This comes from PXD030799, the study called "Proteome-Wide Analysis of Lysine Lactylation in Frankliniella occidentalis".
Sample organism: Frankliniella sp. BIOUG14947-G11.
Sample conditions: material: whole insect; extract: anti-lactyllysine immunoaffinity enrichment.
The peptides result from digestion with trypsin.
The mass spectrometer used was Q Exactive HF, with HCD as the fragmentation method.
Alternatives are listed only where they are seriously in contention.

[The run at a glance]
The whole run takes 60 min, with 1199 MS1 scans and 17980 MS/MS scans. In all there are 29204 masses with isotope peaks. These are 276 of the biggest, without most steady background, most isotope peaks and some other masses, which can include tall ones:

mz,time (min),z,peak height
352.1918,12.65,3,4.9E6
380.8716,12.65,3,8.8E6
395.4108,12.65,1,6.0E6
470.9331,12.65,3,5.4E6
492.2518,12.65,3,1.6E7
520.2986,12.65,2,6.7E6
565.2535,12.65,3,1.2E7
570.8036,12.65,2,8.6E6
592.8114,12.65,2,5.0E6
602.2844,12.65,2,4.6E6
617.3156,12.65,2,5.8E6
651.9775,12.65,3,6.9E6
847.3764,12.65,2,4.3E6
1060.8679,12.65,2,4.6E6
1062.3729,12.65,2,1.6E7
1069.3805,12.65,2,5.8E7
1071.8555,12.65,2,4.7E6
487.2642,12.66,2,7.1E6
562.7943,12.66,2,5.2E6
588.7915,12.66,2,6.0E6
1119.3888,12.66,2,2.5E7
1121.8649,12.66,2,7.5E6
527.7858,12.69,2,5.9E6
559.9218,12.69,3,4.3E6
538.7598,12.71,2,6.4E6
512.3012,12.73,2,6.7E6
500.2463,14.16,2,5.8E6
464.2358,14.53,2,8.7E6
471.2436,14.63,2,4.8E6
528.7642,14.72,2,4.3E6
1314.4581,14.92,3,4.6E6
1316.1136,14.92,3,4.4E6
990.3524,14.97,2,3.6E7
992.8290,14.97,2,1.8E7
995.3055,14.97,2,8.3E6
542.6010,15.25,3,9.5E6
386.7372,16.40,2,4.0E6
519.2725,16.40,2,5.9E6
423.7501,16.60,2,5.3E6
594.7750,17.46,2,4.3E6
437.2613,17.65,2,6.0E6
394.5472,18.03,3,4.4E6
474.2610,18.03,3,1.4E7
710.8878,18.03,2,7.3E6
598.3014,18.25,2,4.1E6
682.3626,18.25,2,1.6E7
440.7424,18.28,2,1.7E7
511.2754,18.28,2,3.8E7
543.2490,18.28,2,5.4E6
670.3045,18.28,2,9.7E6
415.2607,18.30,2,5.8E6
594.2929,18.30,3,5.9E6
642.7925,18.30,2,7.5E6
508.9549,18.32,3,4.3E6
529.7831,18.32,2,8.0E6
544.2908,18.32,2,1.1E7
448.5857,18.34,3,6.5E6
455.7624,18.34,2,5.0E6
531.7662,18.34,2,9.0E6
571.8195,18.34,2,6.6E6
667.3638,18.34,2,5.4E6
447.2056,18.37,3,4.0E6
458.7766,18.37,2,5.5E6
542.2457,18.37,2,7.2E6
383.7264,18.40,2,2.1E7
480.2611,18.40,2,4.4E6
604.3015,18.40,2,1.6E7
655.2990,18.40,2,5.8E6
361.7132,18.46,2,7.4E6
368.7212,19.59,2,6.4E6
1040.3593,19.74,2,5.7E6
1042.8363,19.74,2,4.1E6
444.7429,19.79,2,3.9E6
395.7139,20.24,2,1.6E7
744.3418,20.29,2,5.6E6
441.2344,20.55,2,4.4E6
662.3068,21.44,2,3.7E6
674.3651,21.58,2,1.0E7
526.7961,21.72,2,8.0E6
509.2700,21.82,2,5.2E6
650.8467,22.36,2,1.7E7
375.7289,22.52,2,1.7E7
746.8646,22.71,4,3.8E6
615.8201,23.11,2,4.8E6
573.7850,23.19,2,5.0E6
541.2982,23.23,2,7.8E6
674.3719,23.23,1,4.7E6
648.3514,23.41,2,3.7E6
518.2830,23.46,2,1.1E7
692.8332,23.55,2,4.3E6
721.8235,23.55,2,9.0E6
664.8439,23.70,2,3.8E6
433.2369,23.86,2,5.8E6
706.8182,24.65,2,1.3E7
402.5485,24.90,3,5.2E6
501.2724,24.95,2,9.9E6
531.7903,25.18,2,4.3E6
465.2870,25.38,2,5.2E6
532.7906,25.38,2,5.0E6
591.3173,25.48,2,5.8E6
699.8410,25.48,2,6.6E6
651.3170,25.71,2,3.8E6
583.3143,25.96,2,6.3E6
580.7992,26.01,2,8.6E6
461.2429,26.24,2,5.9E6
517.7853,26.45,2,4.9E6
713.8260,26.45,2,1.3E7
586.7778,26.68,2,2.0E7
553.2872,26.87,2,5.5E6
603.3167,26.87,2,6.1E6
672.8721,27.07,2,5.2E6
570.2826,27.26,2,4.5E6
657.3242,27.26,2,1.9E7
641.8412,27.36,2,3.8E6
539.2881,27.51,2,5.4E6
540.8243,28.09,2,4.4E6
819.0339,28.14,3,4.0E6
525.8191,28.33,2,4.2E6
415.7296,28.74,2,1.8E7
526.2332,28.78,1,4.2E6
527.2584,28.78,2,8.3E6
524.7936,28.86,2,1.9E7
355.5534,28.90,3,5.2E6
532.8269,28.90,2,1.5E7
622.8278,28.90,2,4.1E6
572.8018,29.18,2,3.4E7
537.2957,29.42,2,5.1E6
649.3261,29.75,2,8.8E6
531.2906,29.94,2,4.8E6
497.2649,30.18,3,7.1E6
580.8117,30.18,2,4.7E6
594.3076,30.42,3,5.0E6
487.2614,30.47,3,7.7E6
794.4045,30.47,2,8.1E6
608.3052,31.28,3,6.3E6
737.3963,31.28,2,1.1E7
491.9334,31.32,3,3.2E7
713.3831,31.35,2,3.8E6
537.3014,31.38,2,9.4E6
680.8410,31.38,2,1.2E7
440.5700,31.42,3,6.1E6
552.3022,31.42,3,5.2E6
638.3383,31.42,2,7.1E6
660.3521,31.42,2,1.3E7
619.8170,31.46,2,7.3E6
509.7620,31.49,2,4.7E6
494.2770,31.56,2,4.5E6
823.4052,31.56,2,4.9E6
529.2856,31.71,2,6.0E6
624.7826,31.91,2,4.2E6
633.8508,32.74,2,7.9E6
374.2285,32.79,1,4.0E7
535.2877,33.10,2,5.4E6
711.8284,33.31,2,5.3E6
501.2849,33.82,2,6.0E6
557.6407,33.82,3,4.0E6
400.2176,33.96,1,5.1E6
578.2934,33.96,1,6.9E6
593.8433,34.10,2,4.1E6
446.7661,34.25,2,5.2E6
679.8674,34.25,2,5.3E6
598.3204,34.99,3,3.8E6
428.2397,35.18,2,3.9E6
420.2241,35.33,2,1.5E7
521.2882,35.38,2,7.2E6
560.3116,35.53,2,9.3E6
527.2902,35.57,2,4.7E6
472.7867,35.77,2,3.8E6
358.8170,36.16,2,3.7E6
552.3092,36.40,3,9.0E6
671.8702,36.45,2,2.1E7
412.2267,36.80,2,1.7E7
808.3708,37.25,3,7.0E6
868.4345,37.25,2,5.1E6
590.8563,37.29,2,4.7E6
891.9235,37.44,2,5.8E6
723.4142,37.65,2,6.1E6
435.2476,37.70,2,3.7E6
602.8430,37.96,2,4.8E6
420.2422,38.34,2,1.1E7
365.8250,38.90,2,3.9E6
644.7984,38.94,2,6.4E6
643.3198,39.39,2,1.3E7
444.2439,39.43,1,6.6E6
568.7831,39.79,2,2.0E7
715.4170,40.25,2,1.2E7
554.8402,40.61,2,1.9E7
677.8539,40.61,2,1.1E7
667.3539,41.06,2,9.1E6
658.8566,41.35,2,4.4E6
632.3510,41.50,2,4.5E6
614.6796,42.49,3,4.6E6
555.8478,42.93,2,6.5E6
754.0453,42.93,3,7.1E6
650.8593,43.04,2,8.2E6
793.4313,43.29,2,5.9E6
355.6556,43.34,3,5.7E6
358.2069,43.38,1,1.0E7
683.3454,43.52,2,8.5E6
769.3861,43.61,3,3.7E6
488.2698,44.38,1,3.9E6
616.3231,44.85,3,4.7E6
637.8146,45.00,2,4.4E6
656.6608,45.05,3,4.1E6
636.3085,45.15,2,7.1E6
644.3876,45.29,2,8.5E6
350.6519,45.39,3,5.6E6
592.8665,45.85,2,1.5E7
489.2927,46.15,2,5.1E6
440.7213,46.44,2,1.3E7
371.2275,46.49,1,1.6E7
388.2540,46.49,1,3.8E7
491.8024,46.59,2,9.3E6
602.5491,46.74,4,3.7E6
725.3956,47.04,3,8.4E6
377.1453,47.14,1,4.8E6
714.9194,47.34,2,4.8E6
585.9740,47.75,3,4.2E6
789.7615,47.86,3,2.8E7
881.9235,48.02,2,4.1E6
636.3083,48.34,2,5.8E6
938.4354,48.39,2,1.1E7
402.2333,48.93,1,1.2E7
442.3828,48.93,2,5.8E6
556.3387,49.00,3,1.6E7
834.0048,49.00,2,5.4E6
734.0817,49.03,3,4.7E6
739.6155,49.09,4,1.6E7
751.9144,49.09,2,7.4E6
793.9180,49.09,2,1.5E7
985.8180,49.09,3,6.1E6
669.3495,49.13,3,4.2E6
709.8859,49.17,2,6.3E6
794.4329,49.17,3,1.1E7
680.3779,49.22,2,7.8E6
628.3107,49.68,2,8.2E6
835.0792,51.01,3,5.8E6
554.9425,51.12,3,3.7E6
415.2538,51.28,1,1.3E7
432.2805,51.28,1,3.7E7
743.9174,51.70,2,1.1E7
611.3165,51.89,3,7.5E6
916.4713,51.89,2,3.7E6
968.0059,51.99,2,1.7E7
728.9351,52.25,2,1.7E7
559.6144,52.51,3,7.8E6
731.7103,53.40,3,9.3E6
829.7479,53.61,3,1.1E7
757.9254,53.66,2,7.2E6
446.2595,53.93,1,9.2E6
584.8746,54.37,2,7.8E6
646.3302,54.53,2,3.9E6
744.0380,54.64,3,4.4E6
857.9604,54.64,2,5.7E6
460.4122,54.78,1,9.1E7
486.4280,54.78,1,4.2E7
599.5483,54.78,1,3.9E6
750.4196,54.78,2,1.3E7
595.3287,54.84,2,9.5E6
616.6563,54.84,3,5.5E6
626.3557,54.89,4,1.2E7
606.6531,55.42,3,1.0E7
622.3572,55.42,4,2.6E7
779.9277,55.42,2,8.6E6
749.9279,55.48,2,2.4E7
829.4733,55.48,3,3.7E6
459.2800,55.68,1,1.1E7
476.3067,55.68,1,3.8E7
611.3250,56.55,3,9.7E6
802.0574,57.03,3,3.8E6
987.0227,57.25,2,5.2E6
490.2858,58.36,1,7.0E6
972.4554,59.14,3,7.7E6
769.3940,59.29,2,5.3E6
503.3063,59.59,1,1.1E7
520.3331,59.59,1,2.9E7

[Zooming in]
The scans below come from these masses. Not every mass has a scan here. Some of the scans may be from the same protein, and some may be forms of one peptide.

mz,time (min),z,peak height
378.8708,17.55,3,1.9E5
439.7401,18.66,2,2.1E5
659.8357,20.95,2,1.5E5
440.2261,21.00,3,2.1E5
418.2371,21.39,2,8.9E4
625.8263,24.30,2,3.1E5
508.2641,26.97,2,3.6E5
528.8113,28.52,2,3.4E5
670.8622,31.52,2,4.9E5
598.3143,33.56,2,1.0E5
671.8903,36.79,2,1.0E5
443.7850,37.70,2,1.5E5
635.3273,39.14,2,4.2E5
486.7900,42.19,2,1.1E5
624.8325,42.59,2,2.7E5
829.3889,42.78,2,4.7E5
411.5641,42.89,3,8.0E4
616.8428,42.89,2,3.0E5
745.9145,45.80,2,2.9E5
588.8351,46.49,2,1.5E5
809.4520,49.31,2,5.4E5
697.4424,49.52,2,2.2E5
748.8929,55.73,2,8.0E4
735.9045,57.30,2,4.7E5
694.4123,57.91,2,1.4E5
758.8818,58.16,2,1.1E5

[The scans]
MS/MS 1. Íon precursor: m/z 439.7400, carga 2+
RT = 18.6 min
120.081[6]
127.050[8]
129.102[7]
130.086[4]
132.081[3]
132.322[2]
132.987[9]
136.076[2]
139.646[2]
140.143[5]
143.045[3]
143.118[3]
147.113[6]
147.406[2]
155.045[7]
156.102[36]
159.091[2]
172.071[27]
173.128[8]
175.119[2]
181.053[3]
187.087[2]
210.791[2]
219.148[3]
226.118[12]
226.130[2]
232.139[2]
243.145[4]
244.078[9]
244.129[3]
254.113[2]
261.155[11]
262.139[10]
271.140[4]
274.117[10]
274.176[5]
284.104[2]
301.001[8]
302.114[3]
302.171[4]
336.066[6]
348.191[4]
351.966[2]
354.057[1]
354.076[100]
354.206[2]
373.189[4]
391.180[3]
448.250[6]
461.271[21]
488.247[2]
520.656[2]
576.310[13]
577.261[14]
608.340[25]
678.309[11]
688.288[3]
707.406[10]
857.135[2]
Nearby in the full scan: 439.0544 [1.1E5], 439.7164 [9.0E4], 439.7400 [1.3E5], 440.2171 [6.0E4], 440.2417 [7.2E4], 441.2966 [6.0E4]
Shortlist:
1. GNVFK[+72.0211]NK | 0.90
Protein: Ribosomal protein L19 (LOC113207408, A0A6J1SMJ1, Frankliniella occidentalis)
Identified fragments:
mz,ion
147.113,y1
261.155,y2
461.271,y3
608.340,y4
707.406,y5
354.206,y5 2+
172.071,b2
271.140,b3
129.102,y1-H2O
130.086,y1-NH3
244.129,y2-NH3
155.045,b2-NH3
254.113,b3-NH3
243.145,a3
120.081,imm. F

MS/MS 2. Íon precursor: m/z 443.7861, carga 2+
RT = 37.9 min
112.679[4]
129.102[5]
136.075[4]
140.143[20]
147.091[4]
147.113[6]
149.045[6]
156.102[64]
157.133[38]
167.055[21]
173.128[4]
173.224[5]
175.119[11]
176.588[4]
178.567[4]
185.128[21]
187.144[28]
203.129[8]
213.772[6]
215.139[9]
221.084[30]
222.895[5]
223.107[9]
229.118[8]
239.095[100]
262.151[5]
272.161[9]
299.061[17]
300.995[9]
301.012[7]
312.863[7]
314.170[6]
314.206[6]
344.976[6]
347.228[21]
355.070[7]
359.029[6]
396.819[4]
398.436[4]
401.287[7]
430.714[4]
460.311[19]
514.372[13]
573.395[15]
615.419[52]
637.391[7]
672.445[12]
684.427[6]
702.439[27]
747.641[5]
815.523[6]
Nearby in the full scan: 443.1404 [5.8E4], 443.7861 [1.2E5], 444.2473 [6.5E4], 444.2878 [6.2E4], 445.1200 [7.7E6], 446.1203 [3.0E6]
Shortlist:
1. ALEILK[+72.0211]K | 0.90
Protein: Bifunctional purine biosynthesis protein ATIC (LOC113208865, A0A6J1SLR2, Frankliniella occidentalis)
Identified fragments:
mz,ion
147.113,y1
347.228,y2
460.311,y3
573.395,y4
702.439,y5
815.523,y6
185.128,b2
314.170,b3
129.102,y1-H2O
684.427,y5-H2O
157.133,a2

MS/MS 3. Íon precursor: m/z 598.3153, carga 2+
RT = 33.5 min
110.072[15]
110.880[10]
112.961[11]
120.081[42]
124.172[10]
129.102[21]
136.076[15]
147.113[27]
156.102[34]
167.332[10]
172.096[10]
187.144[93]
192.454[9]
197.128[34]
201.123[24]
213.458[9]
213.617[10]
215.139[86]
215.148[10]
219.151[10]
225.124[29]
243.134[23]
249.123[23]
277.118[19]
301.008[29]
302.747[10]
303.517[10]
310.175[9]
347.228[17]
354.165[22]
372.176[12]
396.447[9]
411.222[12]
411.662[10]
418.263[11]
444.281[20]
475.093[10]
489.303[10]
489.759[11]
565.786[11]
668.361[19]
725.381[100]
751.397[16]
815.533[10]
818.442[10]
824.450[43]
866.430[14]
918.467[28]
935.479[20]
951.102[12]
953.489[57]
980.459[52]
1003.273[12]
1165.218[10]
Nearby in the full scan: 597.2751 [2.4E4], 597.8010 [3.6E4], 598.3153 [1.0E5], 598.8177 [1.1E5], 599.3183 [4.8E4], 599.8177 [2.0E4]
Shortlist:
1. EIEVGGK[+72.0211]TYK | 0.90
Protein: Cytoplasmic aconitate hydratase (LOC113203645, A0A9C6X973, Frankliniella occidentalis)
Identified fragments:
mz,ion
147.113,y1
310.175,y2
411.222,y3
668.361,y5
725.381,y6
824.450,y7
953.489,y8
243.134,b2
372.176,b3
129.102,y1-H2O
935.479,y8-H2O
225.124,b2-H2O
354.165,b3-H2O
215.139,a2
136.076,imm. Y

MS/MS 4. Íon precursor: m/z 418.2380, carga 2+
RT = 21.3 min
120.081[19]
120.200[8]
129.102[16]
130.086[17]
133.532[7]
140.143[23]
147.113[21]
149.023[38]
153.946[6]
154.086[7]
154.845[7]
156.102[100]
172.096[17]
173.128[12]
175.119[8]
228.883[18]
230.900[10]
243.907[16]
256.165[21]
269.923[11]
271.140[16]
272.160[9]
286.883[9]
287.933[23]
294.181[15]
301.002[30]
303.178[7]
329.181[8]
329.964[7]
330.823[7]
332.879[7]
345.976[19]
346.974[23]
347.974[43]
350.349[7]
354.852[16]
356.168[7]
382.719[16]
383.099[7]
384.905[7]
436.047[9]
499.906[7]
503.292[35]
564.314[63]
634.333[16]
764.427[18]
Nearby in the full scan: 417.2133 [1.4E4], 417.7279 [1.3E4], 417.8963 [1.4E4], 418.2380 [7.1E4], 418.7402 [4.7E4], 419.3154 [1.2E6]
Shortlist:
1. AK[+72.0211]GNVFK | 0.90
Protein: Ribosomal protein L19 (LOC113207408, A0A6J1SMJ1, Frankliniella occidentalis)
Identified fragments:
mz,ion
147.113,y1
294.181,y2
564.314,y5
764.427,y6
382.719,y6 2+
272.160,b2
329.181,b3
129.102,y1-H2O
130.086,y1-NH3
271.140,internal GNV
120.081,imm. F

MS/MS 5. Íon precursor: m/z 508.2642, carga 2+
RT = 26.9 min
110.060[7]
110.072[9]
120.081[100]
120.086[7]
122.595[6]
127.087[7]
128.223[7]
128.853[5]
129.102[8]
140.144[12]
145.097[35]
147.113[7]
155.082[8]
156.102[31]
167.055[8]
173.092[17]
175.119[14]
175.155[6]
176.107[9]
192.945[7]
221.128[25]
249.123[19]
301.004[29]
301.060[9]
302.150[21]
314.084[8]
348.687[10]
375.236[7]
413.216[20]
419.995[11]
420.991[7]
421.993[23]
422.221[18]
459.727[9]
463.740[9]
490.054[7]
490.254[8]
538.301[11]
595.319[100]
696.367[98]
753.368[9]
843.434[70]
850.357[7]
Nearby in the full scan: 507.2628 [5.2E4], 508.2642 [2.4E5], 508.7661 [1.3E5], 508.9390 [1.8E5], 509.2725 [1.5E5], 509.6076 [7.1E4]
Shortlist:
1. ATFTGYK[+72.0211]R | 0.90
Protein: Large ribosomal subunit protein eL33 (LOC113211907, A0A6J1SZG9, Frankliniella occidentalis)
Identified fragments:
mz,ion
175.119,y1
375.236,y2
538.301,y3
595.319,y4
696.367,y5
348.687,y5 2+
843.434,y6
422.221,y6 2+
173.092,b2
413.216,y6-H2O 2+
463.740,y7-H2O 2+
155.082,b2-H2O
302.150,b3-H2O
145.097,a2
221.128,internal TF-CO
249.123,internal TF
120.081,imm. F

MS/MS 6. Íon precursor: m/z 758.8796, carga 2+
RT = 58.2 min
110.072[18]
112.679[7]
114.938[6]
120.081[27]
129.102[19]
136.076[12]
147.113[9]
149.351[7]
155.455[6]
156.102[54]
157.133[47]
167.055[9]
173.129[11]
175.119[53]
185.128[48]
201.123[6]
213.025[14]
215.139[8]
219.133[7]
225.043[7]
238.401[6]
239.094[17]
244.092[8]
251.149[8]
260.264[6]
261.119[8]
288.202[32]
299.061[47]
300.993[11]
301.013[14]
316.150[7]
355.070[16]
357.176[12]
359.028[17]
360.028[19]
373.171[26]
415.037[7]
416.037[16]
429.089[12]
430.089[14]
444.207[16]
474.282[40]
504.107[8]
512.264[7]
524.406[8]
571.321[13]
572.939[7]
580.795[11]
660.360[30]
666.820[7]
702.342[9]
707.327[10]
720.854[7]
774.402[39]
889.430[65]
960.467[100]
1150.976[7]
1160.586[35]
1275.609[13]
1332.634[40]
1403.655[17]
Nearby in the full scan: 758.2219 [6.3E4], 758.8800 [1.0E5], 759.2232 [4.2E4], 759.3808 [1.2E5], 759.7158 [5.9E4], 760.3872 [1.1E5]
Shortlist:
1. LAGDK[+72.0211]ADNWWLR | 0.90
Protein: Bifunctional purine biosynthesis protein ATIC (LOC113208865, A0A6J1SLR2, Frankliniella occidentalis)
Identified fragments:
mz,ion
175.119,y1
288.202,y2
474.282,y3
660.360,y4
774.402,y5
889.430,y6
960.467,y7
1160.586,y8
580.795,y8 2+
1275.609,y9
1332.634,y10
666.820,y10 2+
702.342,y11 2+
185.128,b2
357.176,b4
157.133,a2
244.092,internal AGD
316.150,internal DK[+72.0211]
373.171,internal GDK[+72.0211]
444.207,internal AGDK[+72.0211]

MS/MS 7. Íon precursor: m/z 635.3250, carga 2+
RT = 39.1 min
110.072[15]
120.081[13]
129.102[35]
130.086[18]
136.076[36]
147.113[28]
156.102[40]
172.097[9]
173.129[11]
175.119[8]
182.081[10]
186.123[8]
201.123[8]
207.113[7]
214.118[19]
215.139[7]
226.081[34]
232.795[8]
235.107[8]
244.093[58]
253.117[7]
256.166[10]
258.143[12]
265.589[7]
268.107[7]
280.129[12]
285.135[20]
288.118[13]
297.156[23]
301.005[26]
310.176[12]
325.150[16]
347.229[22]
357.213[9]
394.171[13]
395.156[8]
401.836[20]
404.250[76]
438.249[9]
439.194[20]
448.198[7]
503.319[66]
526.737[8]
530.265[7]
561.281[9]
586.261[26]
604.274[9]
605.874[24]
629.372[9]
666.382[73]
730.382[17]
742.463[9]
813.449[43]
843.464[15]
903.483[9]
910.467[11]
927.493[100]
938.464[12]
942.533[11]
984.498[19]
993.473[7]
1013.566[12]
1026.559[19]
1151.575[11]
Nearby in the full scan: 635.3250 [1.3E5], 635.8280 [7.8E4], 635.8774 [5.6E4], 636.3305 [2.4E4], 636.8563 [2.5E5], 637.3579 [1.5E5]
Shortlist:
1. ENVNFYVGK[+72.0211]K | 0.90
Protein: Large ribosomal subunit protein eL33 (LOC113211907, A0A6J1SZG9, Frankliniella occidentalis)
Identified fragments:
mz,ion
147.113,y1
347.229,y2
404.250,y3
503.319,y4
666.382,y5
813.449,y6
927.493,y7
1026.559,y8
244.093,b2
604.274,b5
129.102,y1-H2O
130.086,y1-NH3
910.467,y7-NH3
226.081,b2-H2O
325.150,b3-H2O
439.194,b4-H2O
586.261,b5-H2O
186.123,internal NV-CO
214.118,internal NV
258.143,internal GK[+72.0211]
357.213,internal VGK[+72.0211]
120.081,imm. F
136.076,imm. Y

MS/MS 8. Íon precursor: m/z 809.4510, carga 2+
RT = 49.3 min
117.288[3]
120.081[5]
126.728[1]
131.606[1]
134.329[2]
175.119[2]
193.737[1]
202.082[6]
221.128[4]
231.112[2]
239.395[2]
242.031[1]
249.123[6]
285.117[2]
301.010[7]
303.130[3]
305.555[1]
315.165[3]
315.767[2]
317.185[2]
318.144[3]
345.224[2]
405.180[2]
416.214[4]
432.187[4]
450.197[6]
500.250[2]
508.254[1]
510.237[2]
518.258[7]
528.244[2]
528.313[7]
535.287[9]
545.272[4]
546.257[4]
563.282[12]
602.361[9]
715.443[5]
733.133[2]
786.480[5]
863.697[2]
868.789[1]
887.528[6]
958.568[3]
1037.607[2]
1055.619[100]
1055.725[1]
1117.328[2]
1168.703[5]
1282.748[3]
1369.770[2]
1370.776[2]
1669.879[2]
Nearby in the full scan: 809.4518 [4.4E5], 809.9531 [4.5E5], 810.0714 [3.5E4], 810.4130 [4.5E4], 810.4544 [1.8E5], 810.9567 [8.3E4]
Shortlist:
1. FTSNLPATAIGK[+72.0211]GIR | 0.90
Protein: Large ribosomal subunit protein eL33 (LOC113211907, A0A6J1SZG9, Frankliniella occidentalis)
Identified fragments:
mz,ion
175.119,y1
345.224,y3
602.361,y5
715.443,y6
786.480,y7
887.528,y8
958.568,y9
1055.619,y10
528.313,y10 2+
1168.703,y11
1282.748,y12
1369.770,y13
249.123,b2
450.197,b4
563.282,b5
1037.607,y10-H2O
231.112,b2-H2O
318.144,b3-H2O
432.187,b4-H2O
545.272,b5-H2O
546.257,b5-NH3
221.128,a2
535.287,a5
202.082,internal SN
285.117,internal TSN-H2O
303.130,internal TSN
315.165,internal SNL
416.214,internal TSNL
120.081,imm. F
1370.776,y13 iso1

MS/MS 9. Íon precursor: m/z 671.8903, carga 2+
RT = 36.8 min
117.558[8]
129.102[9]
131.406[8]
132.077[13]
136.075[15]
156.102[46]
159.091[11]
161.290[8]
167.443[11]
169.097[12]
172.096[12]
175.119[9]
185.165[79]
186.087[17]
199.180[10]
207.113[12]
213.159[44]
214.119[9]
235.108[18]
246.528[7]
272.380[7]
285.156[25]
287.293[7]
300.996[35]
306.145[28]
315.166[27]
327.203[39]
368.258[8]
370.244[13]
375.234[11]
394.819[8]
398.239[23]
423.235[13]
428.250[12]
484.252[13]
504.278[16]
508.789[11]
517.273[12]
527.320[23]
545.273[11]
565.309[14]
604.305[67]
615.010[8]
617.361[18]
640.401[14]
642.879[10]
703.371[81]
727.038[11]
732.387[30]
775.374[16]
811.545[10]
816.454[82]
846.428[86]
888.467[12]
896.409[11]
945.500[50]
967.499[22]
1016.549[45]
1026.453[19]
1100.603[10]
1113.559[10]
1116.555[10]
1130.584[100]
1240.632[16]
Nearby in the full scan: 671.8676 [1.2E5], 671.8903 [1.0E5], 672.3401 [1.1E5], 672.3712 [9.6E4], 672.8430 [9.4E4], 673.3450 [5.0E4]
Shortlist:
1. LVNK[+72.0211]LVSSTGPR | 0.90
Protein: Cytoplasmic aconitate hydratase (LOC113203645, A0A9C6X973, Frankliniella occidentalis)
Identified fragments:
mz,ion
175.119,y1
517.273,y5
604.305,y6
703.371,y7
816.454,y8
508.789,y9 2+
213.159,b2
327.203,b3
527.320,b4
640.401,b5
185.165,a2
428.250,internal NK[+72.0211]L

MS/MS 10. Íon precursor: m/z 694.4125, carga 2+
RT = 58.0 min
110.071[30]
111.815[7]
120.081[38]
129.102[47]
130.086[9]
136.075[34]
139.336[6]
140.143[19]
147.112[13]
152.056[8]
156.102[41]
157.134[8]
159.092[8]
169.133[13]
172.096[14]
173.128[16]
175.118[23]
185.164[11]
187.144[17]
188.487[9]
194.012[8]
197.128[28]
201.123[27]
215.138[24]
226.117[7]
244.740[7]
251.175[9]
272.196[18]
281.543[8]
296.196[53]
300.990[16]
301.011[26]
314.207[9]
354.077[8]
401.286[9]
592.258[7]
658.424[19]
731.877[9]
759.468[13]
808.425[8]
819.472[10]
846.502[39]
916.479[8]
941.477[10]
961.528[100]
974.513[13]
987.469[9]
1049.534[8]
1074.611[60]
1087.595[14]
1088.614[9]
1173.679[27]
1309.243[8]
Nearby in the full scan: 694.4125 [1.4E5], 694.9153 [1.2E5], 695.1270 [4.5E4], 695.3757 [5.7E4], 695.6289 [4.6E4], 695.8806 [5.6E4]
Shortlist:
1. LTVLDSTGK[+72.0211]LLR | 0.90
Protein: Uncharacterized protein LOC113209752 (LOC113209752, A0A6J1SQX1, Frankliniella occidentalis)
Identified fragments:
mz,ion
175.118,y1
401.286,y3
658.424,y5
759.468,y6
846.502,y7
961.528,y8
1074.611,y9
1173.679,y10
215.138,b2
314.207,b3
197.128,b2-H2O
296.196,b3-H2O
187.144,a2
173.128,internal TV-CO
201.123,internal TV

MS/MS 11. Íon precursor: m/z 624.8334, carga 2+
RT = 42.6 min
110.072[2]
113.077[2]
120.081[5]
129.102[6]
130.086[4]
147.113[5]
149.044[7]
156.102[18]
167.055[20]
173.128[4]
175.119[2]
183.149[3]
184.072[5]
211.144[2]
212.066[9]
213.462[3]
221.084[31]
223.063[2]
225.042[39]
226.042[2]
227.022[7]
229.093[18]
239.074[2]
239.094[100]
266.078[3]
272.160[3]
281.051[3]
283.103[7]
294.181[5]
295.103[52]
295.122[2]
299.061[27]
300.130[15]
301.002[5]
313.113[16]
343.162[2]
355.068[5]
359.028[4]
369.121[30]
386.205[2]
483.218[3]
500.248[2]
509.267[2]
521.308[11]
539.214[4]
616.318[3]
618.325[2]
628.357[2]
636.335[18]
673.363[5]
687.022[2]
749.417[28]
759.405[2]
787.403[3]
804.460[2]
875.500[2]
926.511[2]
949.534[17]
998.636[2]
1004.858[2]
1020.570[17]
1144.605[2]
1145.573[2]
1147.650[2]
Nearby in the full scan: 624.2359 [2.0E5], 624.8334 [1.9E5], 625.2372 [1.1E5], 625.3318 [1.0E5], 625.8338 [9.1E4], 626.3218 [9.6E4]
Shortlist:
1. NNAK[+72.0211]IDGGLFK | 0.90
Protein: Bifunctional purine biosynthesis protein ATIC (LOC113208865, A0A6J1SLR2, Frankliniella occidentalis)
Identified fragments:
mz,ion
147.113,y1
294.181,y2
521.308,y5
636.335,y6
749.417,y7
949.534,y8
1020.570,y9
229.093,b2
300.130,b3
500.248,b4
129.102,y1-H2O
130.086,y1-NH3
618.325,y6-H2O
212.066,b2-NH3
283.103,b3-NH3
483.218,b4-NH3
616.318,p-NH3 2+
343.162,internal IDGG
386.205,internal NAK[+72.0211]
120.081,imm. F

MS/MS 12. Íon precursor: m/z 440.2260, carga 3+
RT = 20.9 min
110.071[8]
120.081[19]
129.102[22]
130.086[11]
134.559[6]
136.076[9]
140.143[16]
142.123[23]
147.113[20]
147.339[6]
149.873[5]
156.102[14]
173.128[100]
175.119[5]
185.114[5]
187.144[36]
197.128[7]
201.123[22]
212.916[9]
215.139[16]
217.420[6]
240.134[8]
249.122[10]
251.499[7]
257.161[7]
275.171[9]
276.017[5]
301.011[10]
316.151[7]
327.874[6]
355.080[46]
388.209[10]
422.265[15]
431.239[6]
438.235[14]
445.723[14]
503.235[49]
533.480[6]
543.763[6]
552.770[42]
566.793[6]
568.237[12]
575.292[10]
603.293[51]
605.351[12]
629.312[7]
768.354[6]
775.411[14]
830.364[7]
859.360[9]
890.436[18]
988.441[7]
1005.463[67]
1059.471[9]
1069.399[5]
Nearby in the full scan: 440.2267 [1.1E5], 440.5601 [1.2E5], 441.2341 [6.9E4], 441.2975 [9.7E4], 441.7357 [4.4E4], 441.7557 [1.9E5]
Shortlist:
1. ITVDDK[+72.0211]HYQK | 0.90
Protein: Alpha-S2-casein (CSN1S2, P02663, Bos taurus), a common contaminant
Identified fragments:
mz,ion
147.113,y1
275.171,y2
438.235,y3
575.292,y4
775.411,y5
388.209,y5 2+
890.436,y6
445.723,y6 2+
1005.463,y7
503.235,y7 2+
552.770,y8 2+
603.293,y9 2+
215.139,b2
129.102,y1-H2O
130.086,y1-NH3
257.161,y2-H2O
988.441,y7-NH3
543.763,y8-H2O 2+
197.128,b2-H2O
187.144,a2
173.128,internal TV-CO
201.123,internal TV
316.151,internal DK[+72.0211]
568.237,internal DDK[+72.0211]H
110.071,imm. H
136.076,imm. Y

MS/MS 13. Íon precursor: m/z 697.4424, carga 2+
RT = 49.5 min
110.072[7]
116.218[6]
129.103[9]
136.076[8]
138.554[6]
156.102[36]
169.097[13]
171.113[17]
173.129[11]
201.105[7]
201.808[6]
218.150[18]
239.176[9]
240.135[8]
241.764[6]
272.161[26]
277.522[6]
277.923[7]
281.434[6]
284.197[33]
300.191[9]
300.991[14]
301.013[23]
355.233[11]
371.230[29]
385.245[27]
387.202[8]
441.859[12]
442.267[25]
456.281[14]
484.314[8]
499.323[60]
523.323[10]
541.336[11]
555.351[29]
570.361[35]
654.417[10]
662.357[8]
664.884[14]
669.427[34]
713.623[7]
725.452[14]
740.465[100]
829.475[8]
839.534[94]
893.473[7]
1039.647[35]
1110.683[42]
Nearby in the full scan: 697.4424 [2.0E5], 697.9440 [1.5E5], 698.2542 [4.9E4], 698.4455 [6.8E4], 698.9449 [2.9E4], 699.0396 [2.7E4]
Shortlist:
1. VAIAK[+72.0211]VAVAPAIAK | 0.90
Protein: Larval cuticle protein A3A-like (LOC113202389, A0A6J1RTZ4, Frankliniella occidentalis)
Identified fragments:
mz,ion
218.150,y2
499.323,y5
570.361,y6
669.427,y7
740.465,y8
839.534,y9
1039.647,y10
1110.683,y11
171.113,b2
284.197,b3
355.233,b4
555.351,b5
654.417,b6
725.452,b7
129.103,y1-H2O
385.245,y4-NH3
523.323,b11-H2O 2+
169.097,internal AP
240.135,internal APA
272.161,internal AK[+72.0211]
300.191,internal K[+72.0211]V
371.230,internal AK[+72.0211]V
442.267,internal AK[+72.0211]VA
456.281,internal AIAK[+72.0211]
484.314,internal IAK[+72.0211]V

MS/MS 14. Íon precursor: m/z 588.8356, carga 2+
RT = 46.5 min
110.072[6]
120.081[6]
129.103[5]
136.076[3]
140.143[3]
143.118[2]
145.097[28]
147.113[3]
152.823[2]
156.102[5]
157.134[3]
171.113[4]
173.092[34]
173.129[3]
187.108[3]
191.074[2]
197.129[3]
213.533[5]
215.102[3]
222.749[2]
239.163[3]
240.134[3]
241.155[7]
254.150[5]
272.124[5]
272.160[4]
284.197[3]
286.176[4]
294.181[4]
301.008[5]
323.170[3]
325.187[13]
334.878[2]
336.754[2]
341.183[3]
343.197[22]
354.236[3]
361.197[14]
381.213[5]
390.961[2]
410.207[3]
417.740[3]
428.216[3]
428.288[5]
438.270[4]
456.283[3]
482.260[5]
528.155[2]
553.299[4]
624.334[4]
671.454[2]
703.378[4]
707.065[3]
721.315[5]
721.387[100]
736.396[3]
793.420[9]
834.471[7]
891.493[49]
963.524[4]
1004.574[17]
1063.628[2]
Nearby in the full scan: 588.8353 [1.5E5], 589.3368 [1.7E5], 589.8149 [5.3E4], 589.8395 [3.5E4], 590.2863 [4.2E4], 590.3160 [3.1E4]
Shortlist:
1. TAIGLPAATSFK | 0.99
Protein: Bifunctional purine biosynthesis protein ATIC (LOC113208865, A0A6J1SLR2, Frankliniella occidentalis)
Identified fragments:
mz,ion
147.113,y1
294.181,y2
381.213,y3
482.260,y4
553.299,y5
624.334,y6
721.387,y7
361.197,y7 2+
834.471,y8
417.740,y8 2+
891.493,y9
1004.574,y10
173.092,b2
286.176,b3
343.197,b4
456.283,b5
129.103,y1-H2O
703.378,y7-H2O
325.187,b4-H2O
438.270,b5-H2O
145.097,a2
428.288,a5
143.118,internal IG-CO
171.113,internal IG
240.134,internal PAA
284.197,internal IGL
341.183,internal PAAT
428.216,internal PAATS
120.081,imm. F

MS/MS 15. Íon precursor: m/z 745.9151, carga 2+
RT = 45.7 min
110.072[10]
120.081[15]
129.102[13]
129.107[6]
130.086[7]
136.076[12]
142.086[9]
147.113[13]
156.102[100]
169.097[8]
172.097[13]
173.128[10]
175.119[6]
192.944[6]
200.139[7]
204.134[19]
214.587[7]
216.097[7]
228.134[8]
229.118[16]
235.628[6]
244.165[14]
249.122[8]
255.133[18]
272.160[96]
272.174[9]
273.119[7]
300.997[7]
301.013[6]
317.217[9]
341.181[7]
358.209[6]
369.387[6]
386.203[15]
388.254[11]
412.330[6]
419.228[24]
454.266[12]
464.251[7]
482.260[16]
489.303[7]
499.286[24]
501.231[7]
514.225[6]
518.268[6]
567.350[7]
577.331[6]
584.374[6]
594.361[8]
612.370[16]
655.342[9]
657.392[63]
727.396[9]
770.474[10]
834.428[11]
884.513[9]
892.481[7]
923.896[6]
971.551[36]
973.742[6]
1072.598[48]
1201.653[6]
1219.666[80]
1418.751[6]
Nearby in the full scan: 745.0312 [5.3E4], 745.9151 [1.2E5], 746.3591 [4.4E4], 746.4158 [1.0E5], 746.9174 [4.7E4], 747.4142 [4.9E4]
Shortlist:
1. AK[+72.0211]FTSNLPATAIGK | 0.90
Protein: Large ribosomal subunit protein eL33 (LOC113211907, A0A6J1SZG9, Frankliniella occidentalis)
Identified fragments:
mz,ion
147.113,y1
204.134,y2
317.217,y3
388.254,y4
489.303,y5
657.392,y7
770.474,y8
884.513,y9
971.551,y10
1072.598,y11
1219.666,y12
272.160,b2
419.228,b3
834.428,b7
129.102,y1-H2O
130.086,y1-NH3
1201.653,y12-H2O
255.133,b2-NH3
244.165,a2
169.097,internal PA
200.139,internal NL-CO
228.134,internal NL
249.122,internal FT
341.181,internal PATA
454.266,internal PATAI
120.081,imm. F

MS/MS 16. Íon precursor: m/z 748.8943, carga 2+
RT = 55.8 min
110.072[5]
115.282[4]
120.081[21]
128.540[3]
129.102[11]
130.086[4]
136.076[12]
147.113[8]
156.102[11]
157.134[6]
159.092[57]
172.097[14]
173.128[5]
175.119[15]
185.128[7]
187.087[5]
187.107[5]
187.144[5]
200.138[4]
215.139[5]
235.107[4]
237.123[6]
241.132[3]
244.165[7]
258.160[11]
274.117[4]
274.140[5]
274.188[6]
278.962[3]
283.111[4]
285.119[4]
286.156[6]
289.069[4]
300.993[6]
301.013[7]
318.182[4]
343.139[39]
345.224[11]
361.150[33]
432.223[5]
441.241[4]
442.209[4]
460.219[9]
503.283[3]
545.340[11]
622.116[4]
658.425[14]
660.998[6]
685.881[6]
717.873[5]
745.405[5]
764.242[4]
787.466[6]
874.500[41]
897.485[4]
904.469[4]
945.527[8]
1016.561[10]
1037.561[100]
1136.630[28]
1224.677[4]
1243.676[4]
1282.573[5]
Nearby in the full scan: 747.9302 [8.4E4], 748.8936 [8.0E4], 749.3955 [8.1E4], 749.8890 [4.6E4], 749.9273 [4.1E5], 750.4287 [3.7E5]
Shortlist:
1. SSWVYSELK[+72.0211]AVR | 0.90
Protein: Electron transfer flavoprotein-ubiquinone oxidoreductase (LOC113214584, A0A9C6X7V3, Frankliniella occidentalis)
Identified fragments:
mz,ion
175.119,y1
274.188,y2
345.224,y3
545.340,y4
658.425,y5
787.466,y6
874.500,y7
1037.561,y8
1136.630,y9
361.150,b3
460.219,b4
343.139,b3-H2O
442.209,b4-H2O
432.223,a4
258.160,internal WV-CO
274.117,internal SW
286.156,internal WV
136.076,imm. Y
159.092,imm. W

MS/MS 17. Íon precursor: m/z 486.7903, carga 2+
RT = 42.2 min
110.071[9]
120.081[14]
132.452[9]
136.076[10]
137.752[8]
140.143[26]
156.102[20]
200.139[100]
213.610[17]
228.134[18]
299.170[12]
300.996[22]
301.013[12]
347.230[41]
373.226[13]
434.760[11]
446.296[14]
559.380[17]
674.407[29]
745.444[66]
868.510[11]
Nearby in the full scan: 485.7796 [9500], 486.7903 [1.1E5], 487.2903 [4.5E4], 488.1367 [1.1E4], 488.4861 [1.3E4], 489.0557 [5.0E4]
Shortlist:
1. NLADLVKK[+72.0211] | 0.45
2. NLADLVK[+72.0211]K | 0.45
The fragments leave the site open.
Protein: V-type proton ATPase subunit C (LOC113205702, A0A6J1S990, Frankliniella occidentalis)
Identified fragments for the leading candidate:
mz,ion
347.230,y2
446.296,y3
559.380,y4
674.407,y5
745.444,y6
373.226,y6 2+
228.134,b2
299.170,b3
200.139,a2

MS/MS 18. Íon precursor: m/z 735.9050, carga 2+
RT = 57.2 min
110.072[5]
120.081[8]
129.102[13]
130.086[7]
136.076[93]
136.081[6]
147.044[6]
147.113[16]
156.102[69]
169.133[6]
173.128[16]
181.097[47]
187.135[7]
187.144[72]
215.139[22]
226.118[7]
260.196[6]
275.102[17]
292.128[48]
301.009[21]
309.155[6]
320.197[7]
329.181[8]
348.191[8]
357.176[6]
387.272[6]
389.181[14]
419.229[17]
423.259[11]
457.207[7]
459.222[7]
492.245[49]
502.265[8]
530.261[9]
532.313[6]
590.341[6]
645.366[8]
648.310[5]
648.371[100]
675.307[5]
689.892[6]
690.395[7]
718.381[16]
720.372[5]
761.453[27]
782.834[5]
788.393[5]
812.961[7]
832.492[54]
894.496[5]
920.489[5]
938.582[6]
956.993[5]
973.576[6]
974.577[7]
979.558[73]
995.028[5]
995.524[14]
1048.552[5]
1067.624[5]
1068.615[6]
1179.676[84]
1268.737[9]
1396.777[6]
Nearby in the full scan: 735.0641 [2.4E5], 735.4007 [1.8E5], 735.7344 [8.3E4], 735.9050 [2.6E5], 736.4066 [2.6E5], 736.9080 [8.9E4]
Shortlist:
1. YQK[+72.0211]FALPQYLK | 0.90
Protein: Alpha-S2-casein (CSN1S2, P02663, Bos taurus), a common contaminant
Identified fragments:
mz,ion
147.113,y1
260.196,y2
423.259,y3
648.371,y5
761.453,y6
832.492,y7
979.558,y8
1179.676,y9
590.341,y9 2+
292.128,b2
492.245,b3
920.489,b7
1048.552,b8
129.102,y1-H2O
130.086,y1-NH3
275.102,b2-NH3
226.118,internal PQ
320.197,internal K[+72.0211]F-CO
329.181,internal QK[+72.0211]
348.191,internal K[+72.0211]F
389.181,internal PQY
419.229,internal K[+72.0211]FA
502.265,internal LPQY
532.313,internal K[+72.0211]FAL
120.081,imm. F
136.076,imm. Y

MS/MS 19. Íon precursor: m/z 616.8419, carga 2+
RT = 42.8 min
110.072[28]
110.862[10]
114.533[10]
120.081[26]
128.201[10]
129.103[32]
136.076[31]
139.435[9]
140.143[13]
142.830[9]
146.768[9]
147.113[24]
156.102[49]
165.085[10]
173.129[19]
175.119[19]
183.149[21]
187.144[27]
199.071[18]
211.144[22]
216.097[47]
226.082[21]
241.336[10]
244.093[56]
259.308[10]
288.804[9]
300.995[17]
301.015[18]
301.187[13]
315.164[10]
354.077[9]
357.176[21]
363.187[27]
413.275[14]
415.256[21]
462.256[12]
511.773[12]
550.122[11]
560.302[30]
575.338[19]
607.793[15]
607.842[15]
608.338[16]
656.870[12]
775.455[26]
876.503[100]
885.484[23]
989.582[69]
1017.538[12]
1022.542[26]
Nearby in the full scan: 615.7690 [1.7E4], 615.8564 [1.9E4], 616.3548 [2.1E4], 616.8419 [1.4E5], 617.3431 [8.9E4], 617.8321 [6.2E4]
Shortlist:
1. NEITK[+72.0211]LVTDK | 0.90
Protein: V-type proton ATPase subunit C (LOC113205702, A0A6J1S990, Frankliniella occidentalis)
Identified fragments:
mz,ion
147.113,y1
363.187,y3
462.256,y4
575.338,y5
775.455,y6
876.503,y7
989.582,y8
244.093,b2
357.176,b3
129.103,y1-H2O
226.082,b2-H2O
216.097,a2
413.275,internal K[+72.0211]LV
415.256,internal ITK[+72.0211]

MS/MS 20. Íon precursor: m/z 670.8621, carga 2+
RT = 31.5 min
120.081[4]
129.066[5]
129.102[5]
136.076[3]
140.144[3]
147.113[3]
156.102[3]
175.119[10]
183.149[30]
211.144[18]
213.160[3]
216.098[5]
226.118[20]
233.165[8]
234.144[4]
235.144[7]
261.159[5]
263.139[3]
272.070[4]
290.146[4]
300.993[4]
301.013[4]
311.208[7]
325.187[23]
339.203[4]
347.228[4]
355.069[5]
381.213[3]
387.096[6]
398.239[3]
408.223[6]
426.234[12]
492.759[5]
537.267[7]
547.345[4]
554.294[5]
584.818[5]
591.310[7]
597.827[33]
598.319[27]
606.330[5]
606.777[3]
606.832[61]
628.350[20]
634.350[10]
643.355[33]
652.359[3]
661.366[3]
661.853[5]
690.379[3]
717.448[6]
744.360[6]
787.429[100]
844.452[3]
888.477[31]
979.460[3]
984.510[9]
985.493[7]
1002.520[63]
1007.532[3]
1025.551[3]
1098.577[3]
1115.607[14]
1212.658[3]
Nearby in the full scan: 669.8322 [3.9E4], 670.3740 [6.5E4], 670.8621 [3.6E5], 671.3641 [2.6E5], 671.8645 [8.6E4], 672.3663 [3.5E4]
Shortlist:
1. GAPLNTPVTK[+72.0211]DR | 0.90
Protein: Electron transfer flavoprotein-ubiquinone oxidoreductase (LOC113214584, A0A9C6X7V3, Frankliniella occidentalis)
Identified fragments:
mz,ion
175.119,y1
290.146,y2
591.310,y4
690.379,y5
787.429,y6
888.477,y7
1002.520,y8
1115.607,y9
1212.658,y10
606.832,y10 2+
129.066,b2
226.118,b3
339.203,b4
554.294,b6
984.510,y8-H2O
985.493,y8-NH3
492.759,y8-H2O 2+
1098.577,y9-NH3
597.827,y10-H2O 2+
598.319,y10-NH3 2+
537.267,b6-NH3
311.208,a4
661.853,p-H2O 2+
183.149,internal PL-CO
211.144,internal PL
216.098,internal NT
325.187,internal PLN
426.234,internal PLNT

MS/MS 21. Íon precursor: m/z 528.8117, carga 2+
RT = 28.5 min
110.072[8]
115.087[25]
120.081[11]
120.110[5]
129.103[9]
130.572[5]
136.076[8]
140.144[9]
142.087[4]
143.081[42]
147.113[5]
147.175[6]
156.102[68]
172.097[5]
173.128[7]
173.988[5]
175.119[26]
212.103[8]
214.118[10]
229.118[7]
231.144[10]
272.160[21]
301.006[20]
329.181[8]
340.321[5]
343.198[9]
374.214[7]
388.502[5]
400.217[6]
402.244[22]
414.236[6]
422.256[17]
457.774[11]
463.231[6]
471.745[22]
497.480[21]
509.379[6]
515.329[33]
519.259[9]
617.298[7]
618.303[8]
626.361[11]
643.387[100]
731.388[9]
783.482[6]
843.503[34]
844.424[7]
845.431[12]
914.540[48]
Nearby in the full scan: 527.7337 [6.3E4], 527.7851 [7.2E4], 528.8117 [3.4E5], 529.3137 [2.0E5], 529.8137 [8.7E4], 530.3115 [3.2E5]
Shortlist:
1. AAAK[+72.0211]QINLR | 0.90
Protein: Glycine cleavage system P protein (LOC113216301, A0A9C6XT76, Frankliniella occidentalis)
Identified fragments:
mz,ion
175.119,y1
402.244,y3
515.329,y4
643.387,y5
843.503,y6
422.256,y6 2+
914.540,y7
457.774,y7 2+
143.081,b2
214.118,b3
414.236,b4
626.361,y5-NH3
115.087,a2
272.160,internal AK[+72.0211]
329.181,internal K[+72.0211]Q
343.198,internal AAK[+72.0211]
400.217,internal AK[+72.0211]Q

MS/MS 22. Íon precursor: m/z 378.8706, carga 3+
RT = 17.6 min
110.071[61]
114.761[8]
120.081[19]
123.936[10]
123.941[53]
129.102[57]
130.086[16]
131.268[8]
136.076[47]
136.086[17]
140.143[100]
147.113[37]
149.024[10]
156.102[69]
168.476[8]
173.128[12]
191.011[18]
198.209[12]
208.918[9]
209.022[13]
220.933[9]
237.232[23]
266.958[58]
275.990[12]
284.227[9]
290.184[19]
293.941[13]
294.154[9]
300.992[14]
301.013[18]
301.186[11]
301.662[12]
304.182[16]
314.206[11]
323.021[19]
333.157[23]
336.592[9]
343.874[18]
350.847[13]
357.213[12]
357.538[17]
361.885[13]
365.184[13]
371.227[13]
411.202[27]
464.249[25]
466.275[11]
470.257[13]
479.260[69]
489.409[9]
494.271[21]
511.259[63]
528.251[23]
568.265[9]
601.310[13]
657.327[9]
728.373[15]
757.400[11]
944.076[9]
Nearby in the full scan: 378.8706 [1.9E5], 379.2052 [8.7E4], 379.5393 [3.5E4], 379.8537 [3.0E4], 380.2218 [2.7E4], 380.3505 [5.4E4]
Shortlist:
1. IK[+72.0211]GVHYAM[+15.9949]K | 0.90
Protein: Electron transfer flavoprotein-ubiquinone oxidoreductase (LOC113214584, A0A9C6X7V3, Frankliniella occidentalis)
Identified fragments:
mz,ion
147.113,y1
294.154,y2
365.184,y3
528.251,y4
333.157,y5 2+
411.202,y7 2+
511.259,y8 2+
314.206,b2
371.227,b3
304.182,b5 2+
129.102,y1-H2O
130.086,y1-NH3
301.186,y3-CH4SO
464.249,y4-CH4SO
601.310,y5-CH4SO
757.400,y7-CH4SO
479.260,y8-CH4SO 2+
357.538,p-CH4SO 3+
357.213,internal K[+72.0211]GV
494.271,internal K[+72.0211]GVH
110.071,imm. H
136.076,imm. Y

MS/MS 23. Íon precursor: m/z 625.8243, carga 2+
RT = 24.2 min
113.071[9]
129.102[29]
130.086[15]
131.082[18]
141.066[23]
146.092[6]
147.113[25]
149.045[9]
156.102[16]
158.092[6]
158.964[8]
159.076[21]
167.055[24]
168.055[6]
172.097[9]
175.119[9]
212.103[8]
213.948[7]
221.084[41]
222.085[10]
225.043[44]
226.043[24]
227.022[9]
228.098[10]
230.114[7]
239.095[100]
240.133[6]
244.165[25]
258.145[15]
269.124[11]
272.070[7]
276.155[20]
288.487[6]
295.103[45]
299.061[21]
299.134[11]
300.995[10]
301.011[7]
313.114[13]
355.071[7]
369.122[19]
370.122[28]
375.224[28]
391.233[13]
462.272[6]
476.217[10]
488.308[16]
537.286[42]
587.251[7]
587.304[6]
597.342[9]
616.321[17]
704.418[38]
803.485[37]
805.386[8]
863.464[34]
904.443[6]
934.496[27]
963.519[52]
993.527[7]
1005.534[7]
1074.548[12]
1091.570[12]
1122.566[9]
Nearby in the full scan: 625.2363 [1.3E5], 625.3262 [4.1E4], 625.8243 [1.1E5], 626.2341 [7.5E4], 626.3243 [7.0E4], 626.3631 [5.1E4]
Shortlist:
1. ASSAASNK[+72.0211]AFPK | 0.90
Protein: Glycine cleavage system P protein (LOC113216301, A0A9C6XT76, Frankliniella occidentalis)
Identified fragments:
mz,ion
147.113,y1
244.165,y2
391.233,y3
462.272,y4
863.464,y7
934.496,y8
1005.534,y9
159.076,b2
129.102,y1-H2O
130.086,y1-NH3
1074.548,y10-H2O
141.066,b2-H2O
228.098,b3-H2O
299.134,b4-H2O
131.082,a2
212.103,internal SAA-H2O
230.114,internal SAA

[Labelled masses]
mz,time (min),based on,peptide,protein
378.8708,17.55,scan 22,IK[+72.0211]GVHYAM[+15.9949]K,Electron transfer flavoprotein-ubiquinone oxidoreductase (A0A9C6X7V3)
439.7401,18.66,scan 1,GNVFK[+72.0211]NK,Ribosomal protein L19 (A0A6J1SMJ1)
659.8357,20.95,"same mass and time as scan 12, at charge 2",ITVDDK[+72.0211]HYQK,"CSN1S2 of Bos taurus, a contaminant"
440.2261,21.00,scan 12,ITVDDK[+72.0211]HYQK,"CSN1S2 of Bos taurus, a contaminant"
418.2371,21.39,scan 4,AK[+72.0211]GNVFK,Ribosomal protein L19 (A0A6J1SMJ1)
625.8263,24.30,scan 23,ASSAASNK[+72.0211]AFPK,Glycine cleavage system P protein (A0A9C6XT76)
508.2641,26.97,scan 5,ATFTGYK[+72.0211]R,Large ribosomal subunit protein eL33 (A0A6J1SZG9)
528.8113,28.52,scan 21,AAAK[+72.0211]QINLR,Glycine cleavage system P protein (A0A9C6XT76)
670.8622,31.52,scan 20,GAPLNTPVTK[+72.0211]DR,Electron transfer flavoprotein-ubiquinone oxidoreductase (A0A9C6X7V3)
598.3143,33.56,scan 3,EIEVGGK[+72.0211]TYK,Cytoplasmic aconitate hydratase (A0A9C6X973)
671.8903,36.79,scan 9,LVNK[+72.0211]LVSSTGPR,Cytoplasmic aconitate hydratase (A0A9C6X973)
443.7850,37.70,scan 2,ALEILK[+72.0211]K,Bifunctional purine biosynthesis protein ATIC (A0A6J1SLR2)
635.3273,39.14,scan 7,ENVNFYVGK[+72.0211]K,Large ribosomal subunit protein eL33 (A0A6J1SZG9)
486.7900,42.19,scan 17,NLADLVKK[+72.0211] (site uncertain),V-type proton ATPase subunit C (A0A6J1S990)
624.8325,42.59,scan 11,NNAK[+72.0211]IDGGLFK,Bifunctional purine biosynthesis protein ATIC (A0A6J1SLR2)
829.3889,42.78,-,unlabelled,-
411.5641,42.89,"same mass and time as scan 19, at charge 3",NEITK[+72.0211]LVTDK,V-type proton ATPase subunit C (A0A6J1S990)
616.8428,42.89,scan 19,NEITK[+72.0211]LVTDK,V-type proton ATPase subunit C (A0A6J1S990)
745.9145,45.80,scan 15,AK[+72.0211]FTSNLPATAIGK,Large ribosomal subunit protein eL33 (A0A6J1SZG9)
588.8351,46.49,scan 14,TAIGLPAATSFK,Bifunctional purine biosynthesis protein ATIC (A0A6J1SLR2)
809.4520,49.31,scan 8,FTSNLPATAIGK[+72.0211]GIR,Large ribosomal subunit protein eL33 (A0A6J1SZG9)
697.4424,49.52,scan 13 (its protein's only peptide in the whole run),VAIAK[+72.0211]VAVAPAIAK,Larval cuticle protein A3A-like (A0A6J1RTZ4) (rests on one peptide)
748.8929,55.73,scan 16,SSWVYSELK[+72.0211]AVR,Electron transfer flavoprotein-ubiquinone oxidoreductase (A0A9C6X7V3)
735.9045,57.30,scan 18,YQK[+72.0211]FALPQYLK,"CSN1S2 of Bos taurus, a contaminant"
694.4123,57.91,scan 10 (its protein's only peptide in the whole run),LTVLDSTGK[+72.0211]LLR,Uncharacterized protein LOC113209752 (A0A6J1SQX1) (rests on one peptide)
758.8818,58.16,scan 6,LAGDK[+72.0211]ADNWWLR,Bifunctional purine biosynthesis protein ATIC (A0A6J1SLR2)

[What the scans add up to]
- Scans 1 and 4: 2 peptides of Ribosomal protein L19 (LOC113207408, A0A6J1SMJ1, Frankliniella occidentalis). These scans cover residues 127-135 of its 197 residues.
- Scans 2, 6, 11 and 14: 4 peptides of Bifunctional purine biosynthesis protein ATIC (LOC113208865, A0A6J1SLR2, Frankliniella occidentalis). These scans cover residues 256-267, 351-357, 392-402 and 458-469 of its 593 residues.
- Scans 3 and 9: 2 peptides of Cytoplasmic aconitate hydratase (LOC113203645, A0A9C6X973, Frankliniella occidentalis). These scans cover residues 13-22 and 729-740 of its 890 residues.
- Scans 5, 7, 8 and 15: 4 peptides of Large ribosomal subunit protein eL33 (LOC113211907, A0A6J1SZG9, Frankliniella occidentalis). These scans cover residues 41-48, 69-78 and 120-136 of its 144 residues.
- Scans 12 and 18: 2 peptides of Alpha-S2-casein (CSN1S2, P02663, Bos taurus), a common contaminant. These scans cover residues 86-95 and 186-196 of its 222 residues.
- Scans 16, 20 and 22: 3 peptides of Electron transfer flavoprotein-ubiquinone oxidoreductase (LOC113214584, A0A9C6X7V3, Frankliniella occidentalis). These scans cover residues 133-144, 395-403 and 436-447 of its 611 residues.
- Scans 17 and 19: 2 peptides of V-type proton ATPase subunit C (LOC113205702, A0A6J1S990, Frankliniella occidentalis). These scans cover residues 180-187 and 278-287 of its 400 residues.
- Scans 21 and 23: 2 peptides of Glycine cleavage system P protein (LOC113216301, A0A9C6XT76, Frankliniella occidentalis). These scans cover residues 31-42 and 435-443 of its 996 residues.